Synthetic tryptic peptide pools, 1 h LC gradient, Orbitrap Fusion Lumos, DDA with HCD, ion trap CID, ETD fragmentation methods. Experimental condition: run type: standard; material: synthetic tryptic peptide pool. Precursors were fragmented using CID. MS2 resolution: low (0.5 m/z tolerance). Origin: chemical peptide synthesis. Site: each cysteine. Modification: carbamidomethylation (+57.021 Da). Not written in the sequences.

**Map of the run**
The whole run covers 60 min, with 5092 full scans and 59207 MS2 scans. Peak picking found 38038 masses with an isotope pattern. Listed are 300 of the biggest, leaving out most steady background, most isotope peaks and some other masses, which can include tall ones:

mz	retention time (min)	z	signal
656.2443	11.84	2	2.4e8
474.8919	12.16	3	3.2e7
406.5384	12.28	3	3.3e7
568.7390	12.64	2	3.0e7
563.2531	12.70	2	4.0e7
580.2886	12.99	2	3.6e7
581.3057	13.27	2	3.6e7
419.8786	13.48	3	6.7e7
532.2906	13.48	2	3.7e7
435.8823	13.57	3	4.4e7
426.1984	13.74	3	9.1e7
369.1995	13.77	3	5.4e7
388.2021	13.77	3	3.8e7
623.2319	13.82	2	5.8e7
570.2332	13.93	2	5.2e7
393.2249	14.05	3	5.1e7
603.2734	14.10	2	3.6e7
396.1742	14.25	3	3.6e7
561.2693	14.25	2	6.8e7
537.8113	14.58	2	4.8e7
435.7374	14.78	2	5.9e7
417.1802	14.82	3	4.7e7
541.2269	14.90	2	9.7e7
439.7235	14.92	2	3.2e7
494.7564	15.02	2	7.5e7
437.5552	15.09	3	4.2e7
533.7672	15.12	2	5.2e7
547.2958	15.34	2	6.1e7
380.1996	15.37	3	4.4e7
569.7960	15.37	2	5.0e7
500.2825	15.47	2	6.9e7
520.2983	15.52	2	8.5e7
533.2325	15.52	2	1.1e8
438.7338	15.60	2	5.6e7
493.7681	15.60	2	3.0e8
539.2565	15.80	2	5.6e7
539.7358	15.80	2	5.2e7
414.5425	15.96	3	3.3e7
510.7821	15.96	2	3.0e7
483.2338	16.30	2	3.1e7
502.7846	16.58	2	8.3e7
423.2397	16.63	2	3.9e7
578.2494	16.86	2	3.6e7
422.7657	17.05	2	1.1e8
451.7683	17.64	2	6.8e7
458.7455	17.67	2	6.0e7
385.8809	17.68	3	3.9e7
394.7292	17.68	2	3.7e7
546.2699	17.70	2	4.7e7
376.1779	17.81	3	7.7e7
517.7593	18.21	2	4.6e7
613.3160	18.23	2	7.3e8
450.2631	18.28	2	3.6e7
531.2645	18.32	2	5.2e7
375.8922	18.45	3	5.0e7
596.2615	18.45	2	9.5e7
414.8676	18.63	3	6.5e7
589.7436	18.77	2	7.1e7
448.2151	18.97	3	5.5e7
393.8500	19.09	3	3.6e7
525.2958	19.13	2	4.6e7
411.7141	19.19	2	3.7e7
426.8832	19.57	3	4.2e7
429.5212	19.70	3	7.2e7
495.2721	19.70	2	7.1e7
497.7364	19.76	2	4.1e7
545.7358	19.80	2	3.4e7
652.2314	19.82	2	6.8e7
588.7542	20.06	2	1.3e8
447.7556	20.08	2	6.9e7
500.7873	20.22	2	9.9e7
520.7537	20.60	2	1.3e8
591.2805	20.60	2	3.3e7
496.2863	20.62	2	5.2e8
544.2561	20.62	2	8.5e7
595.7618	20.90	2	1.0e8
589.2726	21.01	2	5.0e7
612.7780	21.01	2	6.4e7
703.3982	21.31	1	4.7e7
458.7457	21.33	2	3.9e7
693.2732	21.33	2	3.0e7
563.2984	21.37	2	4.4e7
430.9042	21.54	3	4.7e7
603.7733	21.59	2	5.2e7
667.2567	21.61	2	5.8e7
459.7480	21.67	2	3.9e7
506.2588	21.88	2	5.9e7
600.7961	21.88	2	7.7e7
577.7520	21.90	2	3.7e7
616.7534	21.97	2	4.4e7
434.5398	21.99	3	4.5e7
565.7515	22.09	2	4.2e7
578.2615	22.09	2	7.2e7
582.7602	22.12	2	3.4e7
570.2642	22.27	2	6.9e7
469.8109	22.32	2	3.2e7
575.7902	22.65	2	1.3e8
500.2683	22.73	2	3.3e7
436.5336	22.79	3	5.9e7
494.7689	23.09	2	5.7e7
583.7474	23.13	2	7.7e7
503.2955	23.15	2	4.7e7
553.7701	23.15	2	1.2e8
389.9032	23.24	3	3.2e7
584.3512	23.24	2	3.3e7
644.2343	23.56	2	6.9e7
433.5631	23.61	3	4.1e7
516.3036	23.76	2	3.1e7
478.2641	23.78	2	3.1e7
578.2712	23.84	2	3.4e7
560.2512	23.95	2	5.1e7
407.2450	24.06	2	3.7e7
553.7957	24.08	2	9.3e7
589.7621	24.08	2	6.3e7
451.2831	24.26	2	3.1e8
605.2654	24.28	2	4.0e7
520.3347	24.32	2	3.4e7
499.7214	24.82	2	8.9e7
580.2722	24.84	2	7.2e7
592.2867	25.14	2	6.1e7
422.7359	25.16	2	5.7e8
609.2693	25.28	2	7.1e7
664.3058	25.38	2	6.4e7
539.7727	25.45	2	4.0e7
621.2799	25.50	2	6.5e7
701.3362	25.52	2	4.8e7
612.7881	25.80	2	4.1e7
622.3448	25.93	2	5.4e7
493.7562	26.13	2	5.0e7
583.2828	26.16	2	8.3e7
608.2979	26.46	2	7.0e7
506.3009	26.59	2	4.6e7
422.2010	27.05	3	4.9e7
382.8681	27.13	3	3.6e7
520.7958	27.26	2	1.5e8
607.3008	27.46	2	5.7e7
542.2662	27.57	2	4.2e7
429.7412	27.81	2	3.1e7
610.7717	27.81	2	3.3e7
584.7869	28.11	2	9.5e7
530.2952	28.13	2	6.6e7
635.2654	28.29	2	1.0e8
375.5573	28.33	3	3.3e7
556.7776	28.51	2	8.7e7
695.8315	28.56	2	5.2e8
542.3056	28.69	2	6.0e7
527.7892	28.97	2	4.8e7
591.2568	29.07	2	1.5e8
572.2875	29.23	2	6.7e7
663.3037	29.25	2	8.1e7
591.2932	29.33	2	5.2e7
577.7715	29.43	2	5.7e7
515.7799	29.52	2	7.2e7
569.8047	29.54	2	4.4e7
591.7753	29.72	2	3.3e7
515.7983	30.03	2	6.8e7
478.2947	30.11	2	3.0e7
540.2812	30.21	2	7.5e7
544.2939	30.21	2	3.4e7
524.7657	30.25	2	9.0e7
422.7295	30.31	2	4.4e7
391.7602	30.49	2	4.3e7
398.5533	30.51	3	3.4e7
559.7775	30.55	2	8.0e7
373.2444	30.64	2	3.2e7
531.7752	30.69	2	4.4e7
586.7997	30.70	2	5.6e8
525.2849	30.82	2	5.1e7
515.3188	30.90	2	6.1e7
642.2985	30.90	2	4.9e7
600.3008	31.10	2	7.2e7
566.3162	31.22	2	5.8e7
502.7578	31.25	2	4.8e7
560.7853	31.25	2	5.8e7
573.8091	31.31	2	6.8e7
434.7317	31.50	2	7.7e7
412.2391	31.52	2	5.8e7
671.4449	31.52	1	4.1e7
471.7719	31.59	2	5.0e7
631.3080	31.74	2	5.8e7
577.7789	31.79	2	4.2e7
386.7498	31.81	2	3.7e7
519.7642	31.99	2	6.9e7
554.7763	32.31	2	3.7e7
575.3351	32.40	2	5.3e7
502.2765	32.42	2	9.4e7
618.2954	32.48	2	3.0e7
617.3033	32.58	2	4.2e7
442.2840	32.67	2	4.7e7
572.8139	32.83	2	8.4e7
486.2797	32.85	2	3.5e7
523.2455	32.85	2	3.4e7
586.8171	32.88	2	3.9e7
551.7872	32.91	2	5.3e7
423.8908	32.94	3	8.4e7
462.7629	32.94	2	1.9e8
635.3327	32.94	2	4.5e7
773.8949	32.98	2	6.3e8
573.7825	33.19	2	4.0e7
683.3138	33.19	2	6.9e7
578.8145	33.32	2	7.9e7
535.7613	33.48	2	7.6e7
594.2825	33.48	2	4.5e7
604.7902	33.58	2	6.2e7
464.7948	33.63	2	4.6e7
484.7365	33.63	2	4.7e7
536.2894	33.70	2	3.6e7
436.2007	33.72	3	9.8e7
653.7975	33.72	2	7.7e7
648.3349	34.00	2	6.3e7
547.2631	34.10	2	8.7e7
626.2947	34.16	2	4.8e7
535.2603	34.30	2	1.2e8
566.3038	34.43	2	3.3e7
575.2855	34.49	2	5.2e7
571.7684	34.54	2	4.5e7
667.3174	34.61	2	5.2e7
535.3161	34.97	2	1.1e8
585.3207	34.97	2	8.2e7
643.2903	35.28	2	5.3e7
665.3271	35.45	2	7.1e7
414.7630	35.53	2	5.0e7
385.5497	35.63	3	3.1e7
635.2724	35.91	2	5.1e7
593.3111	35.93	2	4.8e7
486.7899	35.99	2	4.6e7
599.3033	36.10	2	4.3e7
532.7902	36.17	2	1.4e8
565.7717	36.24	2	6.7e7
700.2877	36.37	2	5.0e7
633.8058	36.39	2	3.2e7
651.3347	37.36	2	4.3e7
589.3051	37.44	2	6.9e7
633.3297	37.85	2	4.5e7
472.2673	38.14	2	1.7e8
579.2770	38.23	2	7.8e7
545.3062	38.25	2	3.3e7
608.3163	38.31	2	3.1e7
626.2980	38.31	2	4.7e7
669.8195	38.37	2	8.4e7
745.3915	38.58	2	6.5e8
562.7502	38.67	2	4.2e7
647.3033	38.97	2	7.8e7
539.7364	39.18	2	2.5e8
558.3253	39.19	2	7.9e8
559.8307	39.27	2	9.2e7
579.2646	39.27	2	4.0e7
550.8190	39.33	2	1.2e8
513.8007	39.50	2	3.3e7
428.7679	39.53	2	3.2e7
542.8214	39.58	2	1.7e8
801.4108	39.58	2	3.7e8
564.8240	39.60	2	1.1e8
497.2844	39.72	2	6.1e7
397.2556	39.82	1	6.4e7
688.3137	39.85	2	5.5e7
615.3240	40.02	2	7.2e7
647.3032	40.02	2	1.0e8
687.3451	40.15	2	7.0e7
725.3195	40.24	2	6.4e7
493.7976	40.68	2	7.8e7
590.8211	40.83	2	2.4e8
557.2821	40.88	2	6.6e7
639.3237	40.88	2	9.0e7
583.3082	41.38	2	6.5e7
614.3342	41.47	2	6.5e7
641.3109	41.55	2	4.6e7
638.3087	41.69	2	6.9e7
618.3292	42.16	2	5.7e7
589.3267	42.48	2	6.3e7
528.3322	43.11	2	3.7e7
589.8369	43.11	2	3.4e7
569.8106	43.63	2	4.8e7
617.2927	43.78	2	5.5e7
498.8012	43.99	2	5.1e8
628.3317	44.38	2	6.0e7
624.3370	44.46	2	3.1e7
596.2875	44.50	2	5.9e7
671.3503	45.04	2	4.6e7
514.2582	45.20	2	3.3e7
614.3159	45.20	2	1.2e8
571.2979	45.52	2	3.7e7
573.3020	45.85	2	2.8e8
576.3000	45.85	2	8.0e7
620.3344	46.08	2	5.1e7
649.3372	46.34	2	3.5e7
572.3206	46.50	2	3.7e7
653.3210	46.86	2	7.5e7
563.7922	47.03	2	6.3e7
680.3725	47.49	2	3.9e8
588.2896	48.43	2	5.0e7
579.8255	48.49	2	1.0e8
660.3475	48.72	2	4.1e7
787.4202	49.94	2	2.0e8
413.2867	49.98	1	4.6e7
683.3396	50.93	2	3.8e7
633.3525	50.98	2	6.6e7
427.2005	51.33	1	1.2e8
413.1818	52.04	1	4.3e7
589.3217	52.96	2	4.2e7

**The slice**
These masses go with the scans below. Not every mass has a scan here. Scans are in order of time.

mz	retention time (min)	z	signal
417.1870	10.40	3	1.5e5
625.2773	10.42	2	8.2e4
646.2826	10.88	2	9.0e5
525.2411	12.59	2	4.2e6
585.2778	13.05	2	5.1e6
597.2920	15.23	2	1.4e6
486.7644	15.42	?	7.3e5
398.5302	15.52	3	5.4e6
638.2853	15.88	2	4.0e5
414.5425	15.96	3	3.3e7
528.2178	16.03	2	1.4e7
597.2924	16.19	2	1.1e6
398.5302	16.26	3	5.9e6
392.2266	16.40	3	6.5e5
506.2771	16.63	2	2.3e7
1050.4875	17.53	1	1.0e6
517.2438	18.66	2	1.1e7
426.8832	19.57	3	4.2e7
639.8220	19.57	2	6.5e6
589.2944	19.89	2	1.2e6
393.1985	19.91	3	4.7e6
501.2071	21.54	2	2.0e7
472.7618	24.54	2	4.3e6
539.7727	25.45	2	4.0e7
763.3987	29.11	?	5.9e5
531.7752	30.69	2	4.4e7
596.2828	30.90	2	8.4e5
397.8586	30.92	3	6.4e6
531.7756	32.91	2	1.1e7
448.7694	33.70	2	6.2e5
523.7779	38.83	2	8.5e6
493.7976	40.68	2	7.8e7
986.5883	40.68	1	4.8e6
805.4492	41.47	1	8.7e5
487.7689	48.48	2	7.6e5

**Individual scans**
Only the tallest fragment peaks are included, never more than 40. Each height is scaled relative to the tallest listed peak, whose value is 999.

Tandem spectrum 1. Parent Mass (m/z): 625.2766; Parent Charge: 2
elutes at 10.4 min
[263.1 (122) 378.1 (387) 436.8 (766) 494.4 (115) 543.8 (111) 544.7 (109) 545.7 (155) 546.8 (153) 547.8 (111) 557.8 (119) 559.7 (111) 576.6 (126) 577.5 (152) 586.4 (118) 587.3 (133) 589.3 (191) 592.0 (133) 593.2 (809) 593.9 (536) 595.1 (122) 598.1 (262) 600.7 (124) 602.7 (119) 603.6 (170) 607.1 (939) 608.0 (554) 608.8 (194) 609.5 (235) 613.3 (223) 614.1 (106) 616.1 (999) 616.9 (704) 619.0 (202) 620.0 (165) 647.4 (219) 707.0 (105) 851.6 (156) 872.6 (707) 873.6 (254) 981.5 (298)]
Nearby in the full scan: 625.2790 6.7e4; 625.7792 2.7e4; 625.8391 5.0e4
Leading candidate: M(ox)DDPKSEQQR
Est. probability: 85%
Alternative assignments: other (15%)
Marked peaks: b2 at 263.1 | b3 at 378.1 | y7 2+ at 436.8 | y8 2+ at 494.4 | b5-NH3 at 586.4 | parent-H2O 2+ at 616.1 | y5 at 647.4 | y7 at 872.6 | y7 M+1 at 873.6

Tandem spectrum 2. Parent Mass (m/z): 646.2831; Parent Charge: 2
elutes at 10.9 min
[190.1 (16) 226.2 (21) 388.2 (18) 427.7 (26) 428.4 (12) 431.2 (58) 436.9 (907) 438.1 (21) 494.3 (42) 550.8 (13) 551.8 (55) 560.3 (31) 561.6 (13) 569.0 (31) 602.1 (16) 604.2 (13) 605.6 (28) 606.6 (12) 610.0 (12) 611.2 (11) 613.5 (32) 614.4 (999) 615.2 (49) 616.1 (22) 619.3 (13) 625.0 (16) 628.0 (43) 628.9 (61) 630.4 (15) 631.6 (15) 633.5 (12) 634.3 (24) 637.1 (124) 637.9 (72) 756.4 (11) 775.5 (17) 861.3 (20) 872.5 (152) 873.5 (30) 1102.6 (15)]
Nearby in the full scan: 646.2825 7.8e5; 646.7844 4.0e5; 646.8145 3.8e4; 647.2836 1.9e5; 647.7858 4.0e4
Against scan 1, the neutral mass is about 42.01 Da heavier. Recurring here: that scan's y7, y7 2+ and y8 2+.
Leading candidate: (ac)-M(ox)DDPKSEQQR
Est. probability: 99%
Alternative assignments: nothing close
Marked peaks: b1 at 190.1 | y7-H2O 2+ at 427.7 | y3 at 431.2 | y7 2+ at 436.9 | y8 2+ at 494.3 | y9 2+ at 551.8 | y4 at 560.3 | parent-H2O 2+ at 637.1 | b7 at 861.3 | y7 at 872.5 | y7 M+1 at 873.5

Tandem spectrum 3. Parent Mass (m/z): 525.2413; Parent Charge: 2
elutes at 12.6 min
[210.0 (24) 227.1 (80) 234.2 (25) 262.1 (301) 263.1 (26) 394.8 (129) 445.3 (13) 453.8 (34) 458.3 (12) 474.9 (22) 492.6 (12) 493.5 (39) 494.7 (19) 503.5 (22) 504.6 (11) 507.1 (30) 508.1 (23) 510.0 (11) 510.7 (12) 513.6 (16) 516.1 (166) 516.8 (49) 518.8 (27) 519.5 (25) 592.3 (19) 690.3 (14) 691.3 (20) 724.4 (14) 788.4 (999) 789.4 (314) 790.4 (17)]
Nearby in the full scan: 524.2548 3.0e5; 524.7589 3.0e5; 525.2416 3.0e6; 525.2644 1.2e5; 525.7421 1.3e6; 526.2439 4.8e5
Leading candidate: TCPVM(ox)SGGPK
Est. probability: 99%
Alternative assignments: nothing close
Marked peaks: y2-NH3 at 227.1 | a2 at 234.2 | b2 at 262.1 | y8 2+ at 394.8 | y9 2+ at 474.9 | parent-H2O 2+ at 516.1 | y7 at 691.3 | y8 at 788.4 | y8 M+1 at 789.4

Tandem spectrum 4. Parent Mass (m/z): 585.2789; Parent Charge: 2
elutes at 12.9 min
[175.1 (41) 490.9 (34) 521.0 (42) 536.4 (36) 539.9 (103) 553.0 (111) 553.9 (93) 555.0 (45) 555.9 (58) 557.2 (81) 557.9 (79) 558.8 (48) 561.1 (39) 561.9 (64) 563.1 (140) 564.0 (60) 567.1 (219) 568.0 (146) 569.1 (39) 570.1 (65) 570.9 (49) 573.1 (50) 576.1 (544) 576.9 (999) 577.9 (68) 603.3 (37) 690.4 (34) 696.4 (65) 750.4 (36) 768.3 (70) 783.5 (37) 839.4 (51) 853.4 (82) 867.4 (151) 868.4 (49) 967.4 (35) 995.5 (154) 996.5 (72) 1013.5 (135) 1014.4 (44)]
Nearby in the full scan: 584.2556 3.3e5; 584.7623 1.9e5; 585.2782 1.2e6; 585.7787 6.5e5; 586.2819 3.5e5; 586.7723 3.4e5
Leading candidate: RCYSGGSVQR
Est. probability: 99%
Alternative assignments: nothing close
Marked peaks: y1 at 175.1 | b4 at 567.1 | parent-H2O 2+ at 576.1 | y6 at 603.3 | y7 at 690.4 | b7-H2O at 750.4 | b7 at 768.3 | a8 at 839.4 | y8 at 853.4 | b8 at 867.4 | b8 M+1 at 868.4 | a9 at 967.4 | b9 at 995.5 | y9 at 1013.5 | y9 M+1 at 1014.4

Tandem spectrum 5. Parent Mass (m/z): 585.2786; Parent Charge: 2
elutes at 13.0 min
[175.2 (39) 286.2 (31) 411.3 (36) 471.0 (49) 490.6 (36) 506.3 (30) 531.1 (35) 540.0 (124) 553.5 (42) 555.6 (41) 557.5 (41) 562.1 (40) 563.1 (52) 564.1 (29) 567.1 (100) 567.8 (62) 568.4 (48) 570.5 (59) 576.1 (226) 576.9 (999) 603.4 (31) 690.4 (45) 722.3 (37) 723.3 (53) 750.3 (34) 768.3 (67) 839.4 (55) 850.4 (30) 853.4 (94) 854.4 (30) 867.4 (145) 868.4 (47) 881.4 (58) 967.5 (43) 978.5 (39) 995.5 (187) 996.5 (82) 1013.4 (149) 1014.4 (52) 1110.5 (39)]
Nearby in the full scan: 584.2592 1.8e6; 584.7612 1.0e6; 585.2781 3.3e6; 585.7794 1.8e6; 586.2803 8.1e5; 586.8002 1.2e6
Same precursor as scan 4 and at about the same time. Shared peaks include that scan's b7, b8, b9, y1, y6, y7, y8 and y9.
Leading candidate: RCYSGGSVQR
Est. probability: 99%
Alternative assignments: nothing close
Marked peaks: y1 at 175.2 | y2-NH3 at 286.2 | b4 at 567.1 | parent-H2O 2+ at 576.1 | y6 at 603.4 | y7 at 690.4 | b7-H2O at 750.3 | b7 at 768.3 | a8 at 839.4 | b8-NH3 at 850.4 | y8 at 853.4 | y8 M+1 at 854.4 | b8 at 867.4 | b8 M+1 at 868.4 | a9 at 967.5 | b9-NH3 at 978.5 | b9 at 995.5 | y9 at 1013.4 | y9 M+1 at 1014.4

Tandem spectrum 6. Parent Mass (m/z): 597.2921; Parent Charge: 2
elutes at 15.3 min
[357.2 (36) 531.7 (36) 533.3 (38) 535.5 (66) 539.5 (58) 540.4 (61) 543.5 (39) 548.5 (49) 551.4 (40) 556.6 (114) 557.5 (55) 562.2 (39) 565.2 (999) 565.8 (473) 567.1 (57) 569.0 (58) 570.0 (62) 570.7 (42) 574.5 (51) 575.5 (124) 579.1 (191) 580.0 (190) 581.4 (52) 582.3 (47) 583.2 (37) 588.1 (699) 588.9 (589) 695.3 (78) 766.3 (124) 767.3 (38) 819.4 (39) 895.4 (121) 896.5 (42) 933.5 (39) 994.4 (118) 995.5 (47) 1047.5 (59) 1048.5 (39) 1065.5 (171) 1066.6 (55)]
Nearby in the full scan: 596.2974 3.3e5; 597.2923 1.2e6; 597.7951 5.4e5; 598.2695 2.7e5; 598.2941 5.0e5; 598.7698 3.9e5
Leading candidate: SLRSPM(ox)MNNK
Est. probability: 50%
Alternative assignments: SLRSPMM(ox)NNK (40%)
Marked peaks (best match): parent-H2O 2+ at 588.1 | b8 at 933.5 | b9 at 1047.5 | b9 M+1 at 1048.5

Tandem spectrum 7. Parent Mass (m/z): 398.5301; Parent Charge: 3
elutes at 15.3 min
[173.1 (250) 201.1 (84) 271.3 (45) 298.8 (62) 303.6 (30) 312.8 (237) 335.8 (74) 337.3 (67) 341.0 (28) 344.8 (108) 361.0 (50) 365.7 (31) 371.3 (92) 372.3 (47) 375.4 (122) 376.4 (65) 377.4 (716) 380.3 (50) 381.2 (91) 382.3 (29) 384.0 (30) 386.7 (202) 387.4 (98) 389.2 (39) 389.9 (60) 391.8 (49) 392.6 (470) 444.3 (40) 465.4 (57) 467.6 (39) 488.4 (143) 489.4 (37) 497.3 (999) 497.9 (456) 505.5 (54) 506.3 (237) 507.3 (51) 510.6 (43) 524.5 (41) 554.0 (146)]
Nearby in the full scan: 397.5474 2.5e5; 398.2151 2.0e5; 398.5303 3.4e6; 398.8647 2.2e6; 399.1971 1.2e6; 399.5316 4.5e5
Leading candidate: SLRSPM(ox)MNNK
Est. probability: 95%
Alternative assignments: nothing close
Marked peaks: a2 at 173.1 | b2 at 201.1 | b5 2+ at 271.3 | b6 2+ at 344.8 | y3 at 375.4 | parent-H2O 3+ at 392.6 | b4 at 444.3 | y8-H2O 2+ or y4-H2O at 488.4 | y8 2+ at 497.3 | y4 at 506.3 | y4 M+1 at 507.3 | y9 2+ at 554.0

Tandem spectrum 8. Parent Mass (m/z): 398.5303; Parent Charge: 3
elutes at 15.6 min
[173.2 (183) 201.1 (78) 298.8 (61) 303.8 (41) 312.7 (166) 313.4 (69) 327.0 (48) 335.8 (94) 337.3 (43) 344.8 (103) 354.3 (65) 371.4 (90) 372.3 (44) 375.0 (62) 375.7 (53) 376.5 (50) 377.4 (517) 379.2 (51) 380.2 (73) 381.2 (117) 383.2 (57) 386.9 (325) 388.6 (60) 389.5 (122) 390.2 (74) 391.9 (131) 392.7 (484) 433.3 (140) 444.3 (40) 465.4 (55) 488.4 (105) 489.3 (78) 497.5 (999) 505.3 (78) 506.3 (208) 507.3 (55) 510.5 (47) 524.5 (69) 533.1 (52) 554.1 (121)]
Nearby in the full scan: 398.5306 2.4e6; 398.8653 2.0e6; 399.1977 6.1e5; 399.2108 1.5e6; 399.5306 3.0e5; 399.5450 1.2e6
Same precursor as scan 7 and at about the same time. Recurring here: scan 7's b2, b4, b6 2+, y4, y8 2+ and y9 2+.
Leading candidate: SLRSPM(ox)MNNK
Est. probability: 95%
Alternative assignments: nothing close
Marked peaks: a2 at 173.2 | b2 at 201.1 | b6-H2O 2+ at 335.8 | b6 2+ at 344.8 | y6 2+ at 375.7 | parent-H2O 3+ at 392.7 | b4 at 444.3 | y8-H2O 2+ or y4-H2O at 488.4 | y8 2+ at 497.5 | y4 at 506.3 | y4 M+1 at 507.3 | y9 2+ at 554.1

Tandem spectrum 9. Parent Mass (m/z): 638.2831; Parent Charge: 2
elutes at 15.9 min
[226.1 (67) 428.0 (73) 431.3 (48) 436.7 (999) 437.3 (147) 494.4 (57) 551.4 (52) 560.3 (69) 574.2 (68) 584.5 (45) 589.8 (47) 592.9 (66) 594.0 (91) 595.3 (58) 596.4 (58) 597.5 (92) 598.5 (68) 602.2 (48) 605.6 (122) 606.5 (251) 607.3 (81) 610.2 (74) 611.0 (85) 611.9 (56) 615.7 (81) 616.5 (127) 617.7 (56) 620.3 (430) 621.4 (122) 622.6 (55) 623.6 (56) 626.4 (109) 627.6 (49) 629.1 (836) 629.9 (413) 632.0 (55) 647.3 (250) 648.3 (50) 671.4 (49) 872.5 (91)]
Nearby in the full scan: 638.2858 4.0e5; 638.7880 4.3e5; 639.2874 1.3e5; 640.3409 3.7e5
Relative to scan 2, this peptide measures about 16.00 Da lighter. The peaks in common include scan 2's y3, y4, y7, y7 2+ and y8 2+.
Leading candidate: (ac)-MDDPKSEQQR
Est. probability: 90%
Alternative assignments: nothing close
Marked peaks: y3 at 431.3 | y7 2+ at 436.7 | y8 2+ at 494.4 | y4 at 560.3 | y5 at 647.3 | y5 M+1 at 648.3 | y7 at 872.5

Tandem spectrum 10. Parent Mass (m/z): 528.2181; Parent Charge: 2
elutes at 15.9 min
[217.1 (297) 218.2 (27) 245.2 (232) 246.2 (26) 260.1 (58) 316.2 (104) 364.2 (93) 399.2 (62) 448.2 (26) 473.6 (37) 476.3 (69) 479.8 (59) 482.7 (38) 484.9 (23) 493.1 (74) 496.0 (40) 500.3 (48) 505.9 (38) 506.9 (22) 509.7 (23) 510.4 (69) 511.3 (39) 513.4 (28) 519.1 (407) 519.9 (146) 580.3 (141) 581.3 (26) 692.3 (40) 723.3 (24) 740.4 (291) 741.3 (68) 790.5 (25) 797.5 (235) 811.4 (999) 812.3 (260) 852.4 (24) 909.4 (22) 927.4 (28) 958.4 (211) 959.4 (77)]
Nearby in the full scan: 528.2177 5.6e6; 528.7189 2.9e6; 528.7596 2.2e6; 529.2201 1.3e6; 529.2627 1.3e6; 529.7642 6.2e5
Leading candidate: PFACSECGK
Est. probability: 99%
Alternative assignments: nothing close
Marked peaks: a2 at 217.1 | b2 at 245.2 | b3 at 316.2 | y3 at 364.2 | y8 2+ at 479.8 | parent-H2O 2+ at 519.1 | y5 at 580.3 | y5 M+1 at 581.3 | b6 at 692.3 | y6-NH3 at 723.3 | y6 at 740.4 | y6 M+1 at 741.3 | y7 at 811.4 | y7 M+1 at 812.3 | b7 at 852.4 | b8 at 909.4 | y8 at 958.4 | y8 M+1 at 959.4

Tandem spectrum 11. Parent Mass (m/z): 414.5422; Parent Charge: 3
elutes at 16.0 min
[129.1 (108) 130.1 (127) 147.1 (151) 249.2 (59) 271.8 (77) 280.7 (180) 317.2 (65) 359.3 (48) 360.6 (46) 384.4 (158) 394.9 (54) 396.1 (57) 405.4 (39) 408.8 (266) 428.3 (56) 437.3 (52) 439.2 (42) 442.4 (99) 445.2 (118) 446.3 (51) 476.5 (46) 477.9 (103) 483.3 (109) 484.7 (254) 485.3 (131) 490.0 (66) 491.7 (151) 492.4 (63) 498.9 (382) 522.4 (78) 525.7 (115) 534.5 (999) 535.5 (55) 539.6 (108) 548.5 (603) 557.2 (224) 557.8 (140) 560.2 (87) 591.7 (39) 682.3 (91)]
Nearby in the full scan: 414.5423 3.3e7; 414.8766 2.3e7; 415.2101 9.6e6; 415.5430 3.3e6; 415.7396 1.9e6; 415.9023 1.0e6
Leading candidate: RCKDCYLVK
Est. probability: 99%
Alternative assignments: nothing close
Marked peaks: y1-H2O or a1 at 129.1 | y1-NH3 at 130.1 | y1 at 147.1 | b4 2+ at 280.7 | b2 at 317.2 | y3 at 359.3 | parent-H2O 3+ at 408.8 | b3-NH3 at 428.3 | b6 2+ at 442.4 | b3 at 445.2 | b7 2+ at 498.9 | y4 at 522.4 | y8-H2O 2+ at 534.5 | b8 2+ at 548.5 | b4 at 560.2 | y5 at 682.3

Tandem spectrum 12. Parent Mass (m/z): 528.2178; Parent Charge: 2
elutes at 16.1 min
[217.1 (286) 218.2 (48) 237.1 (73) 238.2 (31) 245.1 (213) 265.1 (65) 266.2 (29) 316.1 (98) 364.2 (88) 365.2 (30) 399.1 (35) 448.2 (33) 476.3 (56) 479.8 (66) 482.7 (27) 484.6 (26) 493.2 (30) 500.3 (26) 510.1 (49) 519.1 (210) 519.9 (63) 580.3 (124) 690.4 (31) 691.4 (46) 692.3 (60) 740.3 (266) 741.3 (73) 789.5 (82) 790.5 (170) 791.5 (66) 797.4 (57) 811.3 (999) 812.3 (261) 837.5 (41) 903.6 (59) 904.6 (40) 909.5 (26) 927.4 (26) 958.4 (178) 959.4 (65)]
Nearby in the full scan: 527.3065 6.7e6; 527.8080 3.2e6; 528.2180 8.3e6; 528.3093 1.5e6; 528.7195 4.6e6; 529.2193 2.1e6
Same precursor as scan 10 and at about the same time. Recurring here: that scan's b6, b8, y3, y5, y6, y7, y8 and y8 2+.
Leading candidate: PFACSECGK
Est. probability: 99%
Alternative assignments: nothing close
Marked peaks: a2 at 217.1 | b2 at 245.1 | b3 at 316.1 | y3 at 364.2 | y3 M+1 at 365.2 | a4 at 448.2 | y8 2+ at 479.8 | y4 at 493.2 | parent-H2O 2+ at 519.1 | y5 at 580.3 | b6 at 692.3 | y6 at 740.3 | y6 M+1 at 741.3 | y7 at 811.3 | y7 M+1 at 812.3 | b8 at 909.5 | y8 at 958.4 | y8 M+1 at 959.4

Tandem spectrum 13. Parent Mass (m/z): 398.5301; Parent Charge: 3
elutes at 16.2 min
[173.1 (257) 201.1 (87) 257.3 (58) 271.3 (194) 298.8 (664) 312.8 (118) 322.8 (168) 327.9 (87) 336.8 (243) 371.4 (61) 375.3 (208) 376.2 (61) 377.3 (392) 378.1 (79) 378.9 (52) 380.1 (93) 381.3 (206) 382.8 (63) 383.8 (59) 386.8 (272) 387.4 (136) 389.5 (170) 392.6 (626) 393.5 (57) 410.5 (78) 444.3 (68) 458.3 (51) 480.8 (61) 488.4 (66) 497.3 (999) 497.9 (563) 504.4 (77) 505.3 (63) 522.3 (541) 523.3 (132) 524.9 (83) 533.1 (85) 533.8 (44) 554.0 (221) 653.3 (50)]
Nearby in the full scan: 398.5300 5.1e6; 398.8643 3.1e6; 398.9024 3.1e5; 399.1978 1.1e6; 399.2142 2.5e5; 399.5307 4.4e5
The same precursor as scan 7. A modification may sit on another residue here, which would move the fragments between the two sites. Recurring here: scan 7's b2, b4, b5 2+, y3, y8 2+ and y9 2+.
Leading candidate: SLRSPMM(ox)NNK
Est. probability: 98%
Alternative assignments: nothing close
Marked peaks: a2 at 173.1 | b2 at 201.1 | b5 2+ at 271.3 | b6 2+ at 336.8 | y3 at 375.3 | y3 M+1 at 376.2 | parent-H2O 3+ at 392.6 | b4 at 444.3 | y8 2+ at 497.3 | y4 at 522.3 | y4 M+1 at 523.3 | y9 2+ at 554.0 | y5 at 653.3

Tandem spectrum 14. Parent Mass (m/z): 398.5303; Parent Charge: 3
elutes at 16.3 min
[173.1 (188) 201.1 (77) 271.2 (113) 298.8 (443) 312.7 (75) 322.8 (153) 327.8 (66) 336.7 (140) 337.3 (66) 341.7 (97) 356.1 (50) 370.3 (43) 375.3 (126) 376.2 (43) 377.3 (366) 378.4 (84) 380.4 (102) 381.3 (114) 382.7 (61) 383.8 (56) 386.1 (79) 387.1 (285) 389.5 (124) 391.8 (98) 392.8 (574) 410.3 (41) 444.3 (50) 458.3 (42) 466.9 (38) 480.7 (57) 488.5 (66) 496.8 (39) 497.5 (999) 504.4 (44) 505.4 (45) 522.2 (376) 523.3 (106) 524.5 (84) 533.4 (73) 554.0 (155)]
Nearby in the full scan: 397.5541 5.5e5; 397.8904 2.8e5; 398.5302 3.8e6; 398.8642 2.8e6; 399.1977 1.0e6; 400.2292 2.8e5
The same precursor as scan 8. A modification may sit on another residue here, which would move the fragments between the two sites. Shared peaks include that scan's b2, b4, y8 2+ and y9 2+.
Leading candidate: SLRSPMM(ox)NNK
Est. probability: 98%
Alternative assignments: nothing close
Marked peaks: a2 at 173.1 | b2 at 201.1 | b5 2+ at 271.2 | b6 2+ at 336.7 | y3 at 375.3 | y3 M+1 at 376.2 | parent-H2O 3+ at 392.8 | b4 at 444.3 | y8 2+ at 497.5 | y4 at 522.2 | y4 M+1 at 523.3 | y9 2+ at 554.0

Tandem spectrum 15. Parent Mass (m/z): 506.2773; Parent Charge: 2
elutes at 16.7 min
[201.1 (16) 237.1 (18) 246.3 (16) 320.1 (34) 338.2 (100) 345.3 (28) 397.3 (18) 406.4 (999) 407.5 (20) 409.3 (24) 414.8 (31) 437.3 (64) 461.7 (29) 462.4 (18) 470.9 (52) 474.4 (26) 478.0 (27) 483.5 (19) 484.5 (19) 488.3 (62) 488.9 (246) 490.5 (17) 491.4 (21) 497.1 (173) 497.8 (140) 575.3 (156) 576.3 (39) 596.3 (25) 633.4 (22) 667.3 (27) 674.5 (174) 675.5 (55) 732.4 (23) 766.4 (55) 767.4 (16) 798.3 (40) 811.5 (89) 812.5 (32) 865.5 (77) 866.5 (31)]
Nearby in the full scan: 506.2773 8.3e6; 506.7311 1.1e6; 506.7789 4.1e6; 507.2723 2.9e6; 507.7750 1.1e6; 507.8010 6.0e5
Leading candidate: AEHVTEVVK
Est. probability: 99%
Alternative assignments: nothing close
Marked peaks: b2 at 201.1 | y2 at 246.3 | b3-H2O at 320.1 | b3 at 338.2 | y3 at 345.3 | y7 2+ at 406.4 | a4 at 409.3 | b4 at 437.3 | y8 2+ at 470.9 | y4 at 474.4 | parent-H2O 2+ at 497.1 | y5 at 575.3 | y5 M+1 at 576.3 | b6 at 667.3 | y6 at 674.5 | y6 M+1 at 675.5 | b7 at 766.4 | b7 M+1 at 767.4 | y7 at 811.5 | y7 M+1 at 812.5 | b8 at 865.5 | b8 M+1 at 866.5

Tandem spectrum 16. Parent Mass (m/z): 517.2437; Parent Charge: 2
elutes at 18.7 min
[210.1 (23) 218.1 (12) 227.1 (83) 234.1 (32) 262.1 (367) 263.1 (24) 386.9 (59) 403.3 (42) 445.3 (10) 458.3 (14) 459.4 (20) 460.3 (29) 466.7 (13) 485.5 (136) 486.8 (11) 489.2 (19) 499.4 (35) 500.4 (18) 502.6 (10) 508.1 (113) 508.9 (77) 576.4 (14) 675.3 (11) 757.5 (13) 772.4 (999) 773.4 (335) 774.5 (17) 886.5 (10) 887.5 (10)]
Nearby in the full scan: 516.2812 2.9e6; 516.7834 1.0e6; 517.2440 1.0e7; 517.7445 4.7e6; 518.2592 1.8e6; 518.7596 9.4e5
Compared with scan 3, this peptide measures about 16.00 Da lighter. The peaks in common include that scan's b2. Shifted by that mass, divided by the ion's charge: that scan's y8 to 772.4, y8 2+ to 386.9.
Leading candidate: TCPVMSGGPK
Est. probability: 99%
Alternative assignments: nothing close
Marked peaks: y2-NH3 at 227.1 | a2 at 234.1 | b2 at 262.1 | y8 2+ at 386.9 | parent-H2O 2+ at 508.1 | y8 at 772.4 | y8 M+1 at 773.4

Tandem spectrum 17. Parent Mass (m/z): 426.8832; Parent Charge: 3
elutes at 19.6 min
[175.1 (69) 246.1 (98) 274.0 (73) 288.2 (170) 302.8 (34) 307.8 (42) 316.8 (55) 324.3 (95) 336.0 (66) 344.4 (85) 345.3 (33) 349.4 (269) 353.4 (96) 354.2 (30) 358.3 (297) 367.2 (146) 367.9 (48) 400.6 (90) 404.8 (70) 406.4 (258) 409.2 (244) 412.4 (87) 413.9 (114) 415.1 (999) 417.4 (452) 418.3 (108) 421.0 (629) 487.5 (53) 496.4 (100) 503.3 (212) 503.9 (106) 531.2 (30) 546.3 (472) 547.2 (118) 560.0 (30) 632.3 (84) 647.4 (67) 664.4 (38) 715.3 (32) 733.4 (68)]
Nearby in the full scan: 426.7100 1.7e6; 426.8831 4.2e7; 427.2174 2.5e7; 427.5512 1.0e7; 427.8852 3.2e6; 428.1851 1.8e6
Leading candidate: CLKETTEEIR
Est. probability: 99%
Alternative assignments: nothing close
Marked peaks: y1 at 175.1 | a2 at 246.1 | y2 at 288.2 | b5-H2O 2+ at 307.8 | b5 2+ at 316.8 | y5 2+ at 324.3 | b6-H2O 2+ at 358.3 | b6 2+ at 367.2 | y3 at 417.4 | y3 M+1 at 418.3 | parent-H2O 3+ at 421.0 | b8 2+ at 496.4 | y8 2+ or a4 at 503.3 | b4 at 531.2 | y4 at 546.3 | y4 M+1 at 547.2 | y9 2+ at 560.0 | b5 at 632.3 | y5 at 647.4 | b6-H2O at 715.3 | b6 at 733.4

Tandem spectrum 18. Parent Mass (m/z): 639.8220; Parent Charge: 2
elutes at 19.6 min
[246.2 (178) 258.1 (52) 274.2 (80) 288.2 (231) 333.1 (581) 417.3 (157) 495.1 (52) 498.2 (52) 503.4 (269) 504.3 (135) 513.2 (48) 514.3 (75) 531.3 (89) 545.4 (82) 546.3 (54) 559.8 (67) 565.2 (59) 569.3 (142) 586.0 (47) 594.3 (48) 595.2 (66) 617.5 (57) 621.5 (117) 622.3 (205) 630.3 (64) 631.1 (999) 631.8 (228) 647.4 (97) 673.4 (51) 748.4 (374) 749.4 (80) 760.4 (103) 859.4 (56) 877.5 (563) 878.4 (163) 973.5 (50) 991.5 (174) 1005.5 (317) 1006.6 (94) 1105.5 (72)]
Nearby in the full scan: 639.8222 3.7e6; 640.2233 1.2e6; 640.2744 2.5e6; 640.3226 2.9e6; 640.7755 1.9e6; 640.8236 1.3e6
Same neutral mass as scan 17, in a different charge state and at about the same time. Recurring here: scan 17's b4, y2, y3, y4, y5 and y9 2+.
Leading candidate: CLKETTEEIR
Est. probability: 99%
Alternative assignments: nothing close
Marked peaks: a2 at 246.2 | b2 at 274.2 | y2 at 288.2 | y3 at 417.3 | y8 2+ or a4 at 503.4 | b4-H2O at 513.2 | b4-NH3 at 514.3 | b4 at 531.3 | y4 at 546.3 | y9 2+ at 559.8 | y5-NH3 at 630.3 | parent-H2O 2+ at 631.1 | y5 at 647.4 | y6 at 748.4 | y6 M+1 at 749.4 | y7-H2O at 859.4 | y7 at 877.5 | y7 M+1 at 878.4 | b8-H2O at 973.5 | b8 at 991.5 | y8 at 1005.5 | y8 M+1 at 1006.6

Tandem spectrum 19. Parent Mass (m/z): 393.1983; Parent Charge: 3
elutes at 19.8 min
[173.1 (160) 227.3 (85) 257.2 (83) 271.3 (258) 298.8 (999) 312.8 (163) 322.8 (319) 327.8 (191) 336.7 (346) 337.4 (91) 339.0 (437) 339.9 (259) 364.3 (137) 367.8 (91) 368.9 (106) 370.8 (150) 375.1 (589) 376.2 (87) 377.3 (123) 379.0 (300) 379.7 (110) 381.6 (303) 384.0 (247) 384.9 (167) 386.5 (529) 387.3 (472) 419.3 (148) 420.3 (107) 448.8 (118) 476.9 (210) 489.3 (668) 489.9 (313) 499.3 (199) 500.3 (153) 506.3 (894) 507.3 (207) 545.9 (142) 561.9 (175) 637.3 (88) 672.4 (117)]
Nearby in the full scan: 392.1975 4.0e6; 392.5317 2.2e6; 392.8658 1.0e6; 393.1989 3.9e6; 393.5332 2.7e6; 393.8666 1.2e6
Against scan 7, this peptide measures about 16.00 Da lighter. Recurring here: that scan's b5 2+, y3 and y4. Moved by the same mass, divided by the ion's charge: that scan's b6 2+ to 336.7, y8 2+ to 489.3, y9 2+ to 545.9.
Leading candidate: SLRSPMMNNK
Est. probability: 99%
Alternative assignments: nothing close
Marked peaks: a2 at 173.1 | b5 2+ at 271.3 | b6-H2O 2+ at 327.8 | b6 2+ at 336.7 | y6 2+ at 367.8 | y3 at 375.1 | y3 M+1 at 376.2 | y8 2+ at 489.3 | y4 at 506.3 | y4 M+1 at 507.3 | y9 2+ at 545.9 | y5 at 637.3 | b6 at 672.4

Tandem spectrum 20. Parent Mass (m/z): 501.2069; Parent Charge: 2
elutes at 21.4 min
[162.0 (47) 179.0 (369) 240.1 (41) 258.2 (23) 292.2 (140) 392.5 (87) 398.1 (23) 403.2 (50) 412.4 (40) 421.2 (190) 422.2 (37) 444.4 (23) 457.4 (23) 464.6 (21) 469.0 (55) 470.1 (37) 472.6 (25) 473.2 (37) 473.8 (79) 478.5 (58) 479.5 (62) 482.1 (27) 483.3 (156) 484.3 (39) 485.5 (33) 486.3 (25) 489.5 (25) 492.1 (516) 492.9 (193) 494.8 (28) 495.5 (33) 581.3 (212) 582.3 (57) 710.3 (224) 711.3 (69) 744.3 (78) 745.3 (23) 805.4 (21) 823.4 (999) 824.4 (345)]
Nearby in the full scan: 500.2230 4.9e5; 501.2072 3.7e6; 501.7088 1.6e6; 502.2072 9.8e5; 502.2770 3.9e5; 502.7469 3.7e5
Leading candidate: KEYCELC
Est. probability: 98%
Alternative assignments: nothing close
Marked peaks: y1-NH3 at 162.0 | y1 at 179.0 | b2-H2O at 240.1 | b2 at 258.2 | y2 at 292.2 | y3 or b3 at 421.2 | parent-H2O 2+ at 492.1 | b4 or y4 at 581.3 | b5 at 710.3 | b5 M+1 at 711.3 | y5 at 744.3 | y5 M+1 at 745.3 | b6-H2O at 805.4 | b6 at 823.4 | b6 M+1 at 824.4

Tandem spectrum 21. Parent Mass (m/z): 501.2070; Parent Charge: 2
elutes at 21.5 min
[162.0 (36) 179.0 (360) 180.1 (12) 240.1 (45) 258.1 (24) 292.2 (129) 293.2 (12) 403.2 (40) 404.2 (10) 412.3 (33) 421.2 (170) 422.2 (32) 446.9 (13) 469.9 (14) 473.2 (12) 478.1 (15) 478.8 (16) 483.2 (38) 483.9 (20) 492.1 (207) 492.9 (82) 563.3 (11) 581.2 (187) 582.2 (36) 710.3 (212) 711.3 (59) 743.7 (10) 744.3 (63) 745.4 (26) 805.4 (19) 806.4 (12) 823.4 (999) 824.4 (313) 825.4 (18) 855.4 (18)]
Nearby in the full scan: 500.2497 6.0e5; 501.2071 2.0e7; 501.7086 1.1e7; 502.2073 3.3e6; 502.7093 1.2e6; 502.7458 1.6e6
The same precursor as scan 20 and at about the same time. Shared peaks include that scan's b2, b5, b6, y1, y2 and y5.
Leading candidate: KEYCELC
Est. probability: 98%
Alternative assignments: nothing close
Marked peaks: y1-NH3 at 162.0 | y1 at 179.0 | b2-H2O at 240.1 | b2 at 258.1 | y2 at 292.2 | b6 2+ at 412.3 | y3 or b3 at 421.2 | parent-H2O 2+ at 492.1 | y4 or b4 at 581.2 | b5 at 710.3 | b5 M+1 at 711.3 | y5 at 744.3 | y5 M+1 at 745.4 | b6 at 823.4 | b6 M+1 at 824.4

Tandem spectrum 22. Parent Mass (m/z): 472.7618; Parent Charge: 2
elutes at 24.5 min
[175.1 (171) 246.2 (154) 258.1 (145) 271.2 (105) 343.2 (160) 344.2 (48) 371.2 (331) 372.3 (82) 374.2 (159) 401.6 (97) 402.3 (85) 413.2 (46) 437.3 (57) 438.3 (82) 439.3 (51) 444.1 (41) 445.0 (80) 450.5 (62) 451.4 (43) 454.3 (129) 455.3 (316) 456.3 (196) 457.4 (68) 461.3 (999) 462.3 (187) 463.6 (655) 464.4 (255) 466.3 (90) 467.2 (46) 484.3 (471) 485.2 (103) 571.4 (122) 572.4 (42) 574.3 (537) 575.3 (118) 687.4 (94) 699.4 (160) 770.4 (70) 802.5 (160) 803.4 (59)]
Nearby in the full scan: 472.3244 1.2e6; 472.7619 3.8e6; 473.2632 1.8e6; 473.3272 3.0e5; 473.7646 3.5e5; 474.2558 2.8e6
Leading candidate: AADLISQAR
Est. probability: 99%
Alternative assignments: nothing close
Marked peaks: y1 at 175.1 | y2 at 246.2 | b3 at 258.1 | a4 at 343.2 | b4 at 371.2 | b4 M+1 at 372.3 | y3 at 374.2 | y8 2+ at 437.3 | y4 at 461.3 | y4 M+1 at 462.3 | parent-H2O 2+ at 463.6 | b5-H2O at 466.3 | b5 at 484.3 | b5 M+1 at 485.2 | b6 at 571.4 | b6 M+1 at 572.4 | y5 at 574.3 | y5 M+1 at 575.3 | y6 at 687.4 | b7 at 699.4 | b8 at 770.4 | y7 at 802.5 | y7 M+1 at 803.4

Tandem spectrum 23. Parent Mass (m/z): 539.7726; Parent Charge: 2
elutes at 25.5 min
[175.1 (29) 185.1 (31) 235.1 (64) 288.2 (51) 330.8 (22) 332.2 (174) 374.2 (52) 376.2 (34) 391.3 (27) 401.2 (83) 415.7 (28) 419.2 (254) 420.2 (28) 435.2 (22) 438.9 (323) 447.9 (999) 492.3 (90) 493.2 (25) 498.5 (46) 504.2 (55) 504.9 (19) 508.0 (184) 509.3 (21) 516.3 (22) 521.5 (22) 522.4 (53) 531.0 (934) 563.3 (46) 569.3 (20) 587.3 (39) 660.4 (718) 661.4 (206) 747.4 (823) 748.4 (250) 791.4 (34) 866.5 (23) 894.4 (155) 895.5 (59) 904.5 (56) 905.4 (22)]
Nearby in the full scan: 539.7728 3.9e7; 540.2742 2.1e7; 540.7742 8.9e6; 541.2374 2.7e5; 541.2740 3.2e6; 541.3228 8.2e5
Leading candidate: ALM(ox)SPAGM(ox)LR
Est. probability: 99%
Alternative assignments: nothing close
Marked peaks: y1 at 175.1 | b2 at 185.1 | y2 at 288.2 | y6 2+ at 330.8 | b3 at 332.2 | y7 2+ at 374.2 | a4 at 391.3 | b4-H2O at 401.2 | b4 at 419.2 | b4 M+1 at 420.2 | y3 at 435.2 | y8-H2O 2+ at 438.9 | y8 2+ at 447.9 | y4 at 492.3 | y4 M+1 at 493.2 | y9 2+ at 504.2 | b5 at 516.3 | parent-H2O 2+ at 531.0 | y5 at 563.3 | b6-H2O at 569.3 | b6 at 587.3 | y6 at 660.4 | y6 M+1 at 661.4 | y7 at 747.4 | y7 M+1 at 748.4 | b8 at 791.4 | y8 at 894.4 | y8 M+1 at 895.5 | b9 at 904.5 | b9 M+1 at 905.4

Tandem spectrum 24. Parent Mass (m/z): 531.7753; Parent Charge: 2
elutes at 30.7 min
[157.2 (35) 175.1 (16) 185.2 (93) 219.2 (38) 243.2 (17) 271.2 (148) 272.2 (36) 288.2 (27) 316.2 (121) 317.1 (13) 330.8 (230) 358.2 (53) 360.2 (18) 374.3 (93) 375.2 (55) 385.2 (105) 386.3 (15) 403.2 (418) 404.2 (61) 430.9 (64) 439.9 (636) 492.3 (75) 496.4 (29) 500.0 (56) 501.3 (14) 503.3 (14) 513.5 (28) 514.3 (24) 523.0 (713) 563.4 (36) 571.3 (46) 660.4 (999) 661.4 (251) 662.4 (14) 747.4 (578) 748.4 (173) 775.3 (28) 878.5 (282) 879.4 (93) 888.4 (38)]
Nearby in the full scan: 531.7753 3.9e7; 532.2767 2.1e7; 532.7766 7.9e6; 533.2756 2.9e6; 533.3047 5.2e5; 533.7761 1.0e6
Relative to scan 23, this peptide measures about 15.99 Da lighter. Shared peaks include that scan's b2, y1, y4, y5, y6, y6 2+, y7 and y7 2+. Shifted by that mass: that scan's b3 to 316.2, b4 to 403.2, b6 to 571.3, b8 to 775.3, b9 to 888.4.
Leading candidate: ALMSPAGM(ox)LR
Est. probability: 99%
Alternative assignments: nothing close
Marked peaks: y1 at 175.1 | b2 at 185.2 | y2-NH3 at 271.2 | b3 at 316.2 | y6 2+ at 330.8 | y7 2+ at 374.3 | b4-H2O at 385.2 | b4-H2O M+1 at 386.3 | b4 at 403.2 | b4 M+1 at 404.2 | y8-H2O 2+ at 430.9 | y8 2+ at 439.9 | y4 at 492.3 | y9 2+ at 496.4 | parent-H2O 2+ at 523.0 | y5 at 563.4 | b6 at 571.3 | y6 at 660.4 | y6 M+1 at 661.4 | y7 at 747.4 | y7 M+1 at 748.4 | b8 at 775.3 | y8 at 878.5 | y8 M+1 at 879.4 | b9 at 888.4

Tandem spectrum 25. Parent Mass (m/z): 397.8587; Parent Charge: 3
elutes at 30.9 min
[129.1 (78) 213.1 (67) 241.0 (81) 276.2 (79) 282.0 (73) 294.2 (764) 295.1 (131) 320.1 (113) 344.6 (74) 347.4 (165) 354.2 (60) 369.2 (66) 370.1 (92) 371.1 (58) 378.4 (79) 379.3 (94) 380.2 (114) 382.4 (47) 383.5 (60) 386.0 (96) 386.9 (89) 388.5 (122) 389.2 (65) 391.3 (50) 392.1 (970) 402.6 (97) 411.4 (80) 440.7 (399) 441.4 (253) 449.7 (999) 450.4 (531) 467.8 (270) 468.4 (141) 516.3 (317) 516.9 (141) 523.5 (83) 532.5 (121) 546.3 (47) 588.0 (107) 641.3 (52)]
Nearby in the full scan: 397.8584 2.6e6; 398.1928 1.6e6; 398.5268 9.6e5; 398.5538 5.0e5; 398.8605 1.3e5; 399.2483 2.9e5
Leading candidate: CPLQFHDFK
Est. probability: 99%
Alternative assignments: nothing close
Marked peaks: y1-H2O at 129.1 | y2-H2O at 276.2 | y2 at 294.2 | y5 2+ at 347.4 | y3-H2O at 391.3 | y6 2+ at 411.4 | b7-H2O 2+ at 440.7 | b7 2+ at 449.7 | y7 2+ at 467.8 | y8 2+ at 516.3 | b8 2+ at 523.5 | y4 at 546.3

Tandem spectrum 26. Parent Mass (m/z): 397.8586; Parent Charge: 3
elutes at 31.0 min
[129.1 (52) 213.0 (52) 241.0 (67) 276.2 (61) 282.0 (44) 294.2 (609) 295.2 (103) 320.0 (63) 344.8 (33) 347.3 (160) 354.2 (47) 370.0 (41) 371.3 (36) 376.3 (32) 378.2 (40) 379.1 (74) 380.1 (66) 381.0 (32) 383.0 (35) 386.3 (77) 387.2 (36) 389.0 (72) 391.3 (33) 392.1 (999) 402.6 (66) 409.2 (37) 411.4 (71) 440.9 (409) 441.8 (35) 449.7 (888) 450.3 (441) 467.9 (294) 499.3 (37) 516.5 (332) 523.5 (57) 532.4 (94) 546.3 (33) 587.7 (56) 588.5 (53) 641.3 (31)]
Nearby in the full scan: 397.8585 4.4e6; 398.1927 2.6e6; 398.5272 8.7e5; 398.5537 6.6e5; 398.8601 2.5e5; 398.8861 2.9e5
Same precursor as scan 25 and at about the same time. Recurring here: that scan's b7 2+, y2, y4, y5 2+, y6 2+, y7 2+ and y8 2+.
Leading candidate: CPLQFHDFK
Est. probability: 99%
Alternative assignments: nothing close
Marked peaks: y2 at 294.2 | y5 2+ at 347.3 | y3 at 409.2 | y6 2+ at 411.4 | b7-H2O 2+ at 440.9 | b7 2+ at 449.7 | y7 2+ at 467.9 | b4 at 499.3 | y8 2+ at 516.5 | y4 at 546.3

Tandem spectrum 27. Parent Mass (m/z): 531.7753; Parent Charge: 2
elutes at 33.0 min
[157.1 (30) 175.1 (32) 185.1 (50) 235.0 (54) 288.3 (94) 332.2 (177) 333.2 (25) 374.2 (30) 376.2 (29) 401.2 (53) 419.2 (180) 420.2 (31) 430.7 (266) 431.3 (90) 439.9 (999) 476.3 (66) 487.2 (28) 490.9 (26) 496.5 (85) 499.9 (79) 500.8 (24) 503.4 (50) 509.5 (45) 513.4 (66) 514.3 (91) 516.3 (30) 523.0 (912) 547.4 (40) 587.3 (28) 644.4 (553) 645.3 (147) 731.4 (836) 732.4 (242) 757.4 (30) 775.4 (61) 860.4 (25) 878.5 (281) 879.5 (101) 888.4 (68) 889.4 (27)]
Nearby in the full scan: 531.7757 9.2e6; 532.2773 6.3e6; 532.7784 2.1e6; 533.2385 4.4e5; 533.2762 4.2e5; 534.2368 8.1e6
Same precursor as scan 24, but 2 min later. A modification may sit on another residue here, which would move the fragments between the two sites. The peaks in common include that scan's b2, b8, b9, y1, y8, y8 2+ and y9 2+.
Leading candidate: ALM(ox)SPAGMLR
Est. probability: 99%
Alternative assignments: nothing close
Marked peaks: y1 at 175.1 | b2 at 185.1 | y2 at 288.3 | b3 at 332.2 | b4 or y3 at 419.2 | y8-H2O 2+ at 430.7 | y8 2+ at 439.9 | y4 at 476.3 | y9 2+ at 496.5 | b5 at 516.3 | parent-H2O 2+ at 523.0 | y5 at 547.4 | b6 at 587.3 | y6 at 644.4 | y6 M+1 at 645.3 | y7 at 731.4 | y7 M+1 at 732.4 | b8-H2O at 757.4 | b8 at 775.4 | y8-H2O at 860.4 | y8 at 878.5 | y8 M+1 at 879.5 | b9 at 888.4 | b9 M+1 at 889.4

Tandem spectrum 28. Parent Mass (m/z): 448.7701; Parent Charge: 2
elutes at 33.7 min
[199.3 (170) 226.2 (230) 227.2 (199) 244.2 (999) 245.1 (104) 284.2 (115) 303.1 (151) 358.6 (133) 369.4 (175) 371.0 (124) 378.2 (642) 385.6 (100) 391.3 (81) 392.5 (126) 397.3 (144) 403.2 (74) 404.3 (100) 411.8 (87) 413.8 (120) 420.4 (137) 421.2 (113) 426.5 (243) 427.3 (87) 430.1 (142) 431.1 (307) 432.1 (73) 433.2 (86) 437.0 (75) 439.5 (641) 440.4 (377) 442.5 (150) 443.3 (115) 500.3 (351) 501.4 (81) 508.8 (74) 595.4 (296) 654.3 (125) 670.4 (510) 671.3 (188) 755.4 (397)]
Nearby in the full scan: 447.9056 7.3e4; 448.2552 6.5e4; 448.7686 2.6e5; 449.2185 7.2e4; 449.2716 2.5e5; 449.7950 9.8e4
Leading candidate: none found

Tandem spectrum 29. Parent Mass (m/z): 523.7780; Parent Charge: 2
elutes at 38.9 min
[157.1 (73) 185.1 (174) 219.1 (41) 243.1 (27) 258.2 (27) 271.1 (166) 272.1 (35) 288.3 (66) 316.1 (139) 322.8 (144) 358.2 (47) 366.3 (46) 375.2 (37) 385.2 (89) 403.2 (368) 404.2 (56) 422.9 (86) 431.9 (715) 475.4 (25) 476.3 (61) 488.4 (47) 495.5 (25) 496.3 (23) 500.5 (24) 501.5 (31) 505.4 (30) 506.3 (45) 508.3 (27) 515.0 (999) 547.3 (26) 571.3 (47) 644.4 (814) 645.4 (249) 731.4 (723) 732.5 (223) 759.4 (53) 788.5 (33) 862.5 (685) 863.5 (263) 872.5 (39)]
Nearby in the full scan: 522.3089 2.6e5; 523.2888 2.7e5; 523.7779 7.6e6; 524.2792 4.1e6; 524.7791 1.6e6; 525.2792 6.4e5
Relative to scan 24, this peptide measures about 15.99 Da lighter. The peaks in common include that scan's b2, b3, b4 and b6. Shifted by that mass: that scan's b8 to 759.4, b9 to 872.5, y4 to 476.3, y5 to 547.3, y6 to 644.4.
Leading candidate: ALMSPAGMLR
Est. probability: 99%
Alternative assignments: nothing close
Marked peaks: b2 at 185.1 | y2-NH3 at 271.1 | b3 at 316.1 | y6 2+ at 322.8 | y7 2+ at 366.3 | a4 at 375.2 | b4-H2O at 385.2 | b4 at 403.2 | b4 M+1 at 404.2 | y8-H2O 2+ at 422.9 | y8 2+ at 431.9 | y4 at 476.3 | y9 2+ at 488.4 | parent-H2O 2+ at 515.0 | y5 at 547.3 | b6 at 571.3 | y6 at 644.4 | y6 M+1 at 645.4 | y7 at 731.4 | y7 M+1 at 732.5 | b8 at 759.4 | y8 at 862.5 | y8 M+1 at 863.5 | b9 at 872.5

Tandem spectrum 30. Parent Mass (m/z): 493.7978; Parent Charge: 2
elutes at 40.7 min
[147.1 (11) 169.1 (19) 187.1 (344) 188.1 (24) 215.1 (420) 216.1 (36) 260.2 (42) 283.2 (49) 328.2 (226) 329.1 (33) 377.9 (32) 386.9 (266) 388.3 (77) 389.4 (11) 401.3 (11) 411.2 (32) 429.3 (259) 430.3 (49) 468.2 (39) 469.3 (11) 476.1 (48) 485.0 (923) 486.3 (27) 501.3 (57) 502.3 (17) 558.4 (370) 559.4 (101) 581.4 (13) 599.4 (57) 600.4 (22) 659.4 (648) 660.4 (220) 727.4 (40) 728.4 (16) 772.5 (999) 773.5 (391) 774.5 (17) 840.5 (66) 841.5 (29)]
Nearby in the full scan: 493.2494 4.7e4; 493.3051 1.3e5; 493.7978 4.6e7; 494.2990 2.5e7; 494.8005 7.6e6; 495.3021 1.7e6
Leading candidate: DVLTGLQLK
Est. probability: 99%
Alternative assignments: nothing close
Marked peaks: y1 at 147.1 | a2 at 187.1 | b2 at 215.1 | y2 at 260.2 | b3 at 328.2 | y7-H2O 2+ at 377.9 | y7 2+ at 386.9 | y3 at 388.3 | y3 M+1 at 389.4 | b4-H2O at 411.2 | b4 at 429.3 | b4 M+1 at 430.3 | b5-H2O at 468.2 | parent-H2O 2+ at 485.0 | b5 at 486.3 | y4 at 501.3 | y4 M+1 at 502.3 | y5 at 558.4 | y5 M+1 at 559.4 | b6 at 599.4 | b6 M+1 at 600.4 | y6 at 659.4 | y6 M+1 at 660.4 | b7 at 727.4 | b7 M+1 at 728.4 | y7 at 772.5 | y7 M+1 at 773.5 | b8 at 840.5 | b8 M+1 at 841.5

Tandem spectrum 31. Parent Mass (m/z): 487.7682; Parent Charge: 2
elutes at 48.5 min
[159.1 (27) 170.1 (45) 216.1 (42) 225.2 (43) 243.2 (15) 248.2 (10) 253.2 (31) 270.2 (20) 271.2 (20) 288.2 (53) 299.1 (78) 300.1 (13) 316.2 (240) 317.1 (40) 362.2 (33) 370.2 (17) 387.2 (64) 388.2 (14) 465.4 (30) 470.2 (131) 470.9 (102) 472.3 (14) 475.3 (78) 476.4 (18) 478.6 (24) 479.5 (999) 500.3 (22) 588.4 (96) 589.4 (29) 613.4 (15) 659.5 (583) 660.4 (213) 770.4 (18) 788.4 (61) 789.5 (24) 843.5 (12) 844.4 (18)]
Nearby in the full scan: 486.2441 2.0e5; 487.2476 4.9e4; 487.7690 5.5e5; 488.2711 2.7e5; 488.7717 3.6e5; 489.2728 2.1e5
Leading candidate: WEALLNTK
Est. probability: 99%
Alternative assignments: nothing close
Marked peaks: y2 at 248.2 | a2 at 288.2 | b2-NH3 at 299.1 | b2 at 316.2 | y3 at 362.2 | b3 at 387.2 | b3 M+1 at 388.2 | y4 at 475.3 | y4 M+1 at 476.4 | b4 at 500.3 | y5 at 588.4 | y5 M+1 at 589.4 | y6 at 659.5 | y6 M+1 at 660.4 | y7-H2O at 770.4 | y7 at 788.4 | y7 M+1 at 789.5

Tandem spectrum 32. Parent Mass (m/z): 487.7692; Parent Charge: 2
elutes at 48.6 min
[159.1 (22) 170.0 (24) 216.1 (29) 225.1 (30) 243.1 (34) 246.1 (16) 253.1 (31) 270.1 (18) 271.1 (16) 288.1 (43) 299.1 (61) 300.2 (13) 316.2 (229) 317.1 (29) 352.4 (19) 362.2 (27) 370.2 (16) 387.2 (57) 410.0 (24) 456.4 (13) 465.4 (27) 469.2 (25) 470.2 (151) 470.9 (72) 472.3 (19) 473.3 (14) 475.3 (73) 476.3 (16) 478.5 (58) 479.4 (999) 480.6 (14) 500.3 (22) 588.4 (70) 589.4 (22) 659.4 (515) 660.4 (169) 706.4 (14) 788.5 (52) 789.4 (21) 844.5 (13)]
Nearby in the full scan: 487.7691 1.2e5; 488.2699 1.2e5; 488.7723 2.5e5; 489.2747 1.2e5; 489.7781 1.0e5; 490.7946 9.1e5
The same precursor as scan 31 and at about the same time. Shared peaks include that scan's b2, b3, b4, y3, y4, y5, y6 and y7.
Leading candidate: WEALLNTK
Est. probability: 99%
Alternative assignments: nothing close
Marked peaks: a2 at 288.1 | b2-NH3 at 299.1 | b2 at 316.2 | y3 at 362.2 | b3 at 387.2 | y4 at 475.3 | y4 M+1 at 476.3 | b4 at 500.3 | y5 at 588.4 | y5 M+1 at 589.4 | y6 at 659.4 | y6 M+1 at 660.4 | y7 at 788.5 | y7 M+1 at 789.4

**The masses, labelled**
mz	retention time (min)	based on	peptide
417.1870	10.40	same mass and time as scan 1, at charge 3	M(ox)DDPKSEQQR
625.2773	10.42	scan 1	M(ox)DDPKSEQQR
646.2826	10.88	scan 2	(ac)-M(ox)DDPKSEQQR
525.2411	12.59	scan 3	TCPVM(ox)SGGPK
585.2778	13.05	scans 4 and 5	RCYSGGSVQR
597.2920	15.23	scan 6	SLRSPM(ox)MNNK (site uncertain)
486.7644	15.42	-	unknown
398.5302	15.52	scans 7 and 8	SLRSPM(ox)MNNK
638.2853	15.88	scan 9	(ac)-MDDPKSEQQR
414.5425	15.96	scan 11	RCKDCYLVK
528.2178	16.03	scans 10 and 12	PFACSECGK
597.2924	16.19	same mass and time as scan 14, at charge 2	SLRSPMM(ox)NNK
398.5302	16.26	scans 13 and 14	SLRSPMM(ox)NNK
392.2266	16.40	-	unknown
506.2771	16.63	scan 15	AEHVTEVVK
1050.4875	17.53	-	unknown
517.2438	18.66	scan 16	TCPVMSGGPK
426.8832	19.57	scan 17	CLKETTEEIR
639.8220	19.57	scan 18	CLKETTEEIR
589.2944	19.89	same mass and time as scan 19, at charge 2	SLRSPMMNNK
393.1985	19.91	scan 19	SLRSPMMNNK
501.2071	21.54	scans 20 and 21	KEYCELC
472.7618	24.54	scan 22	AADLISQAR
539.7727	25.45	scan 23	ALM(ox)SPAGM(ox)LR
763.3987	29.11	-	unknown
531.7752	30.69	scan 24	ALMSPAGM(ox)LR
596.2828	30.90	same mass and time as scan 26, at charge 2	CPLQFHDFK
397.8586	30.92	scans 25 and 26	CPLQFHDFK
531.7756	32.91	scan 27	ALM(ox)SPAGMLR
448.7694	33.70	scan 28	unknown
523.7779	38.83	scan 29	ALMSPAGMLR
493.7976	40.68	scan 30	DVLTGLQLK
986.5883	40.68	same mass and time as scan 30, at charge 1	DVLTGLQLK
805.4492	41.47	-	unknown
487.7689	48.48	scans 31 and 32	WEALLNTK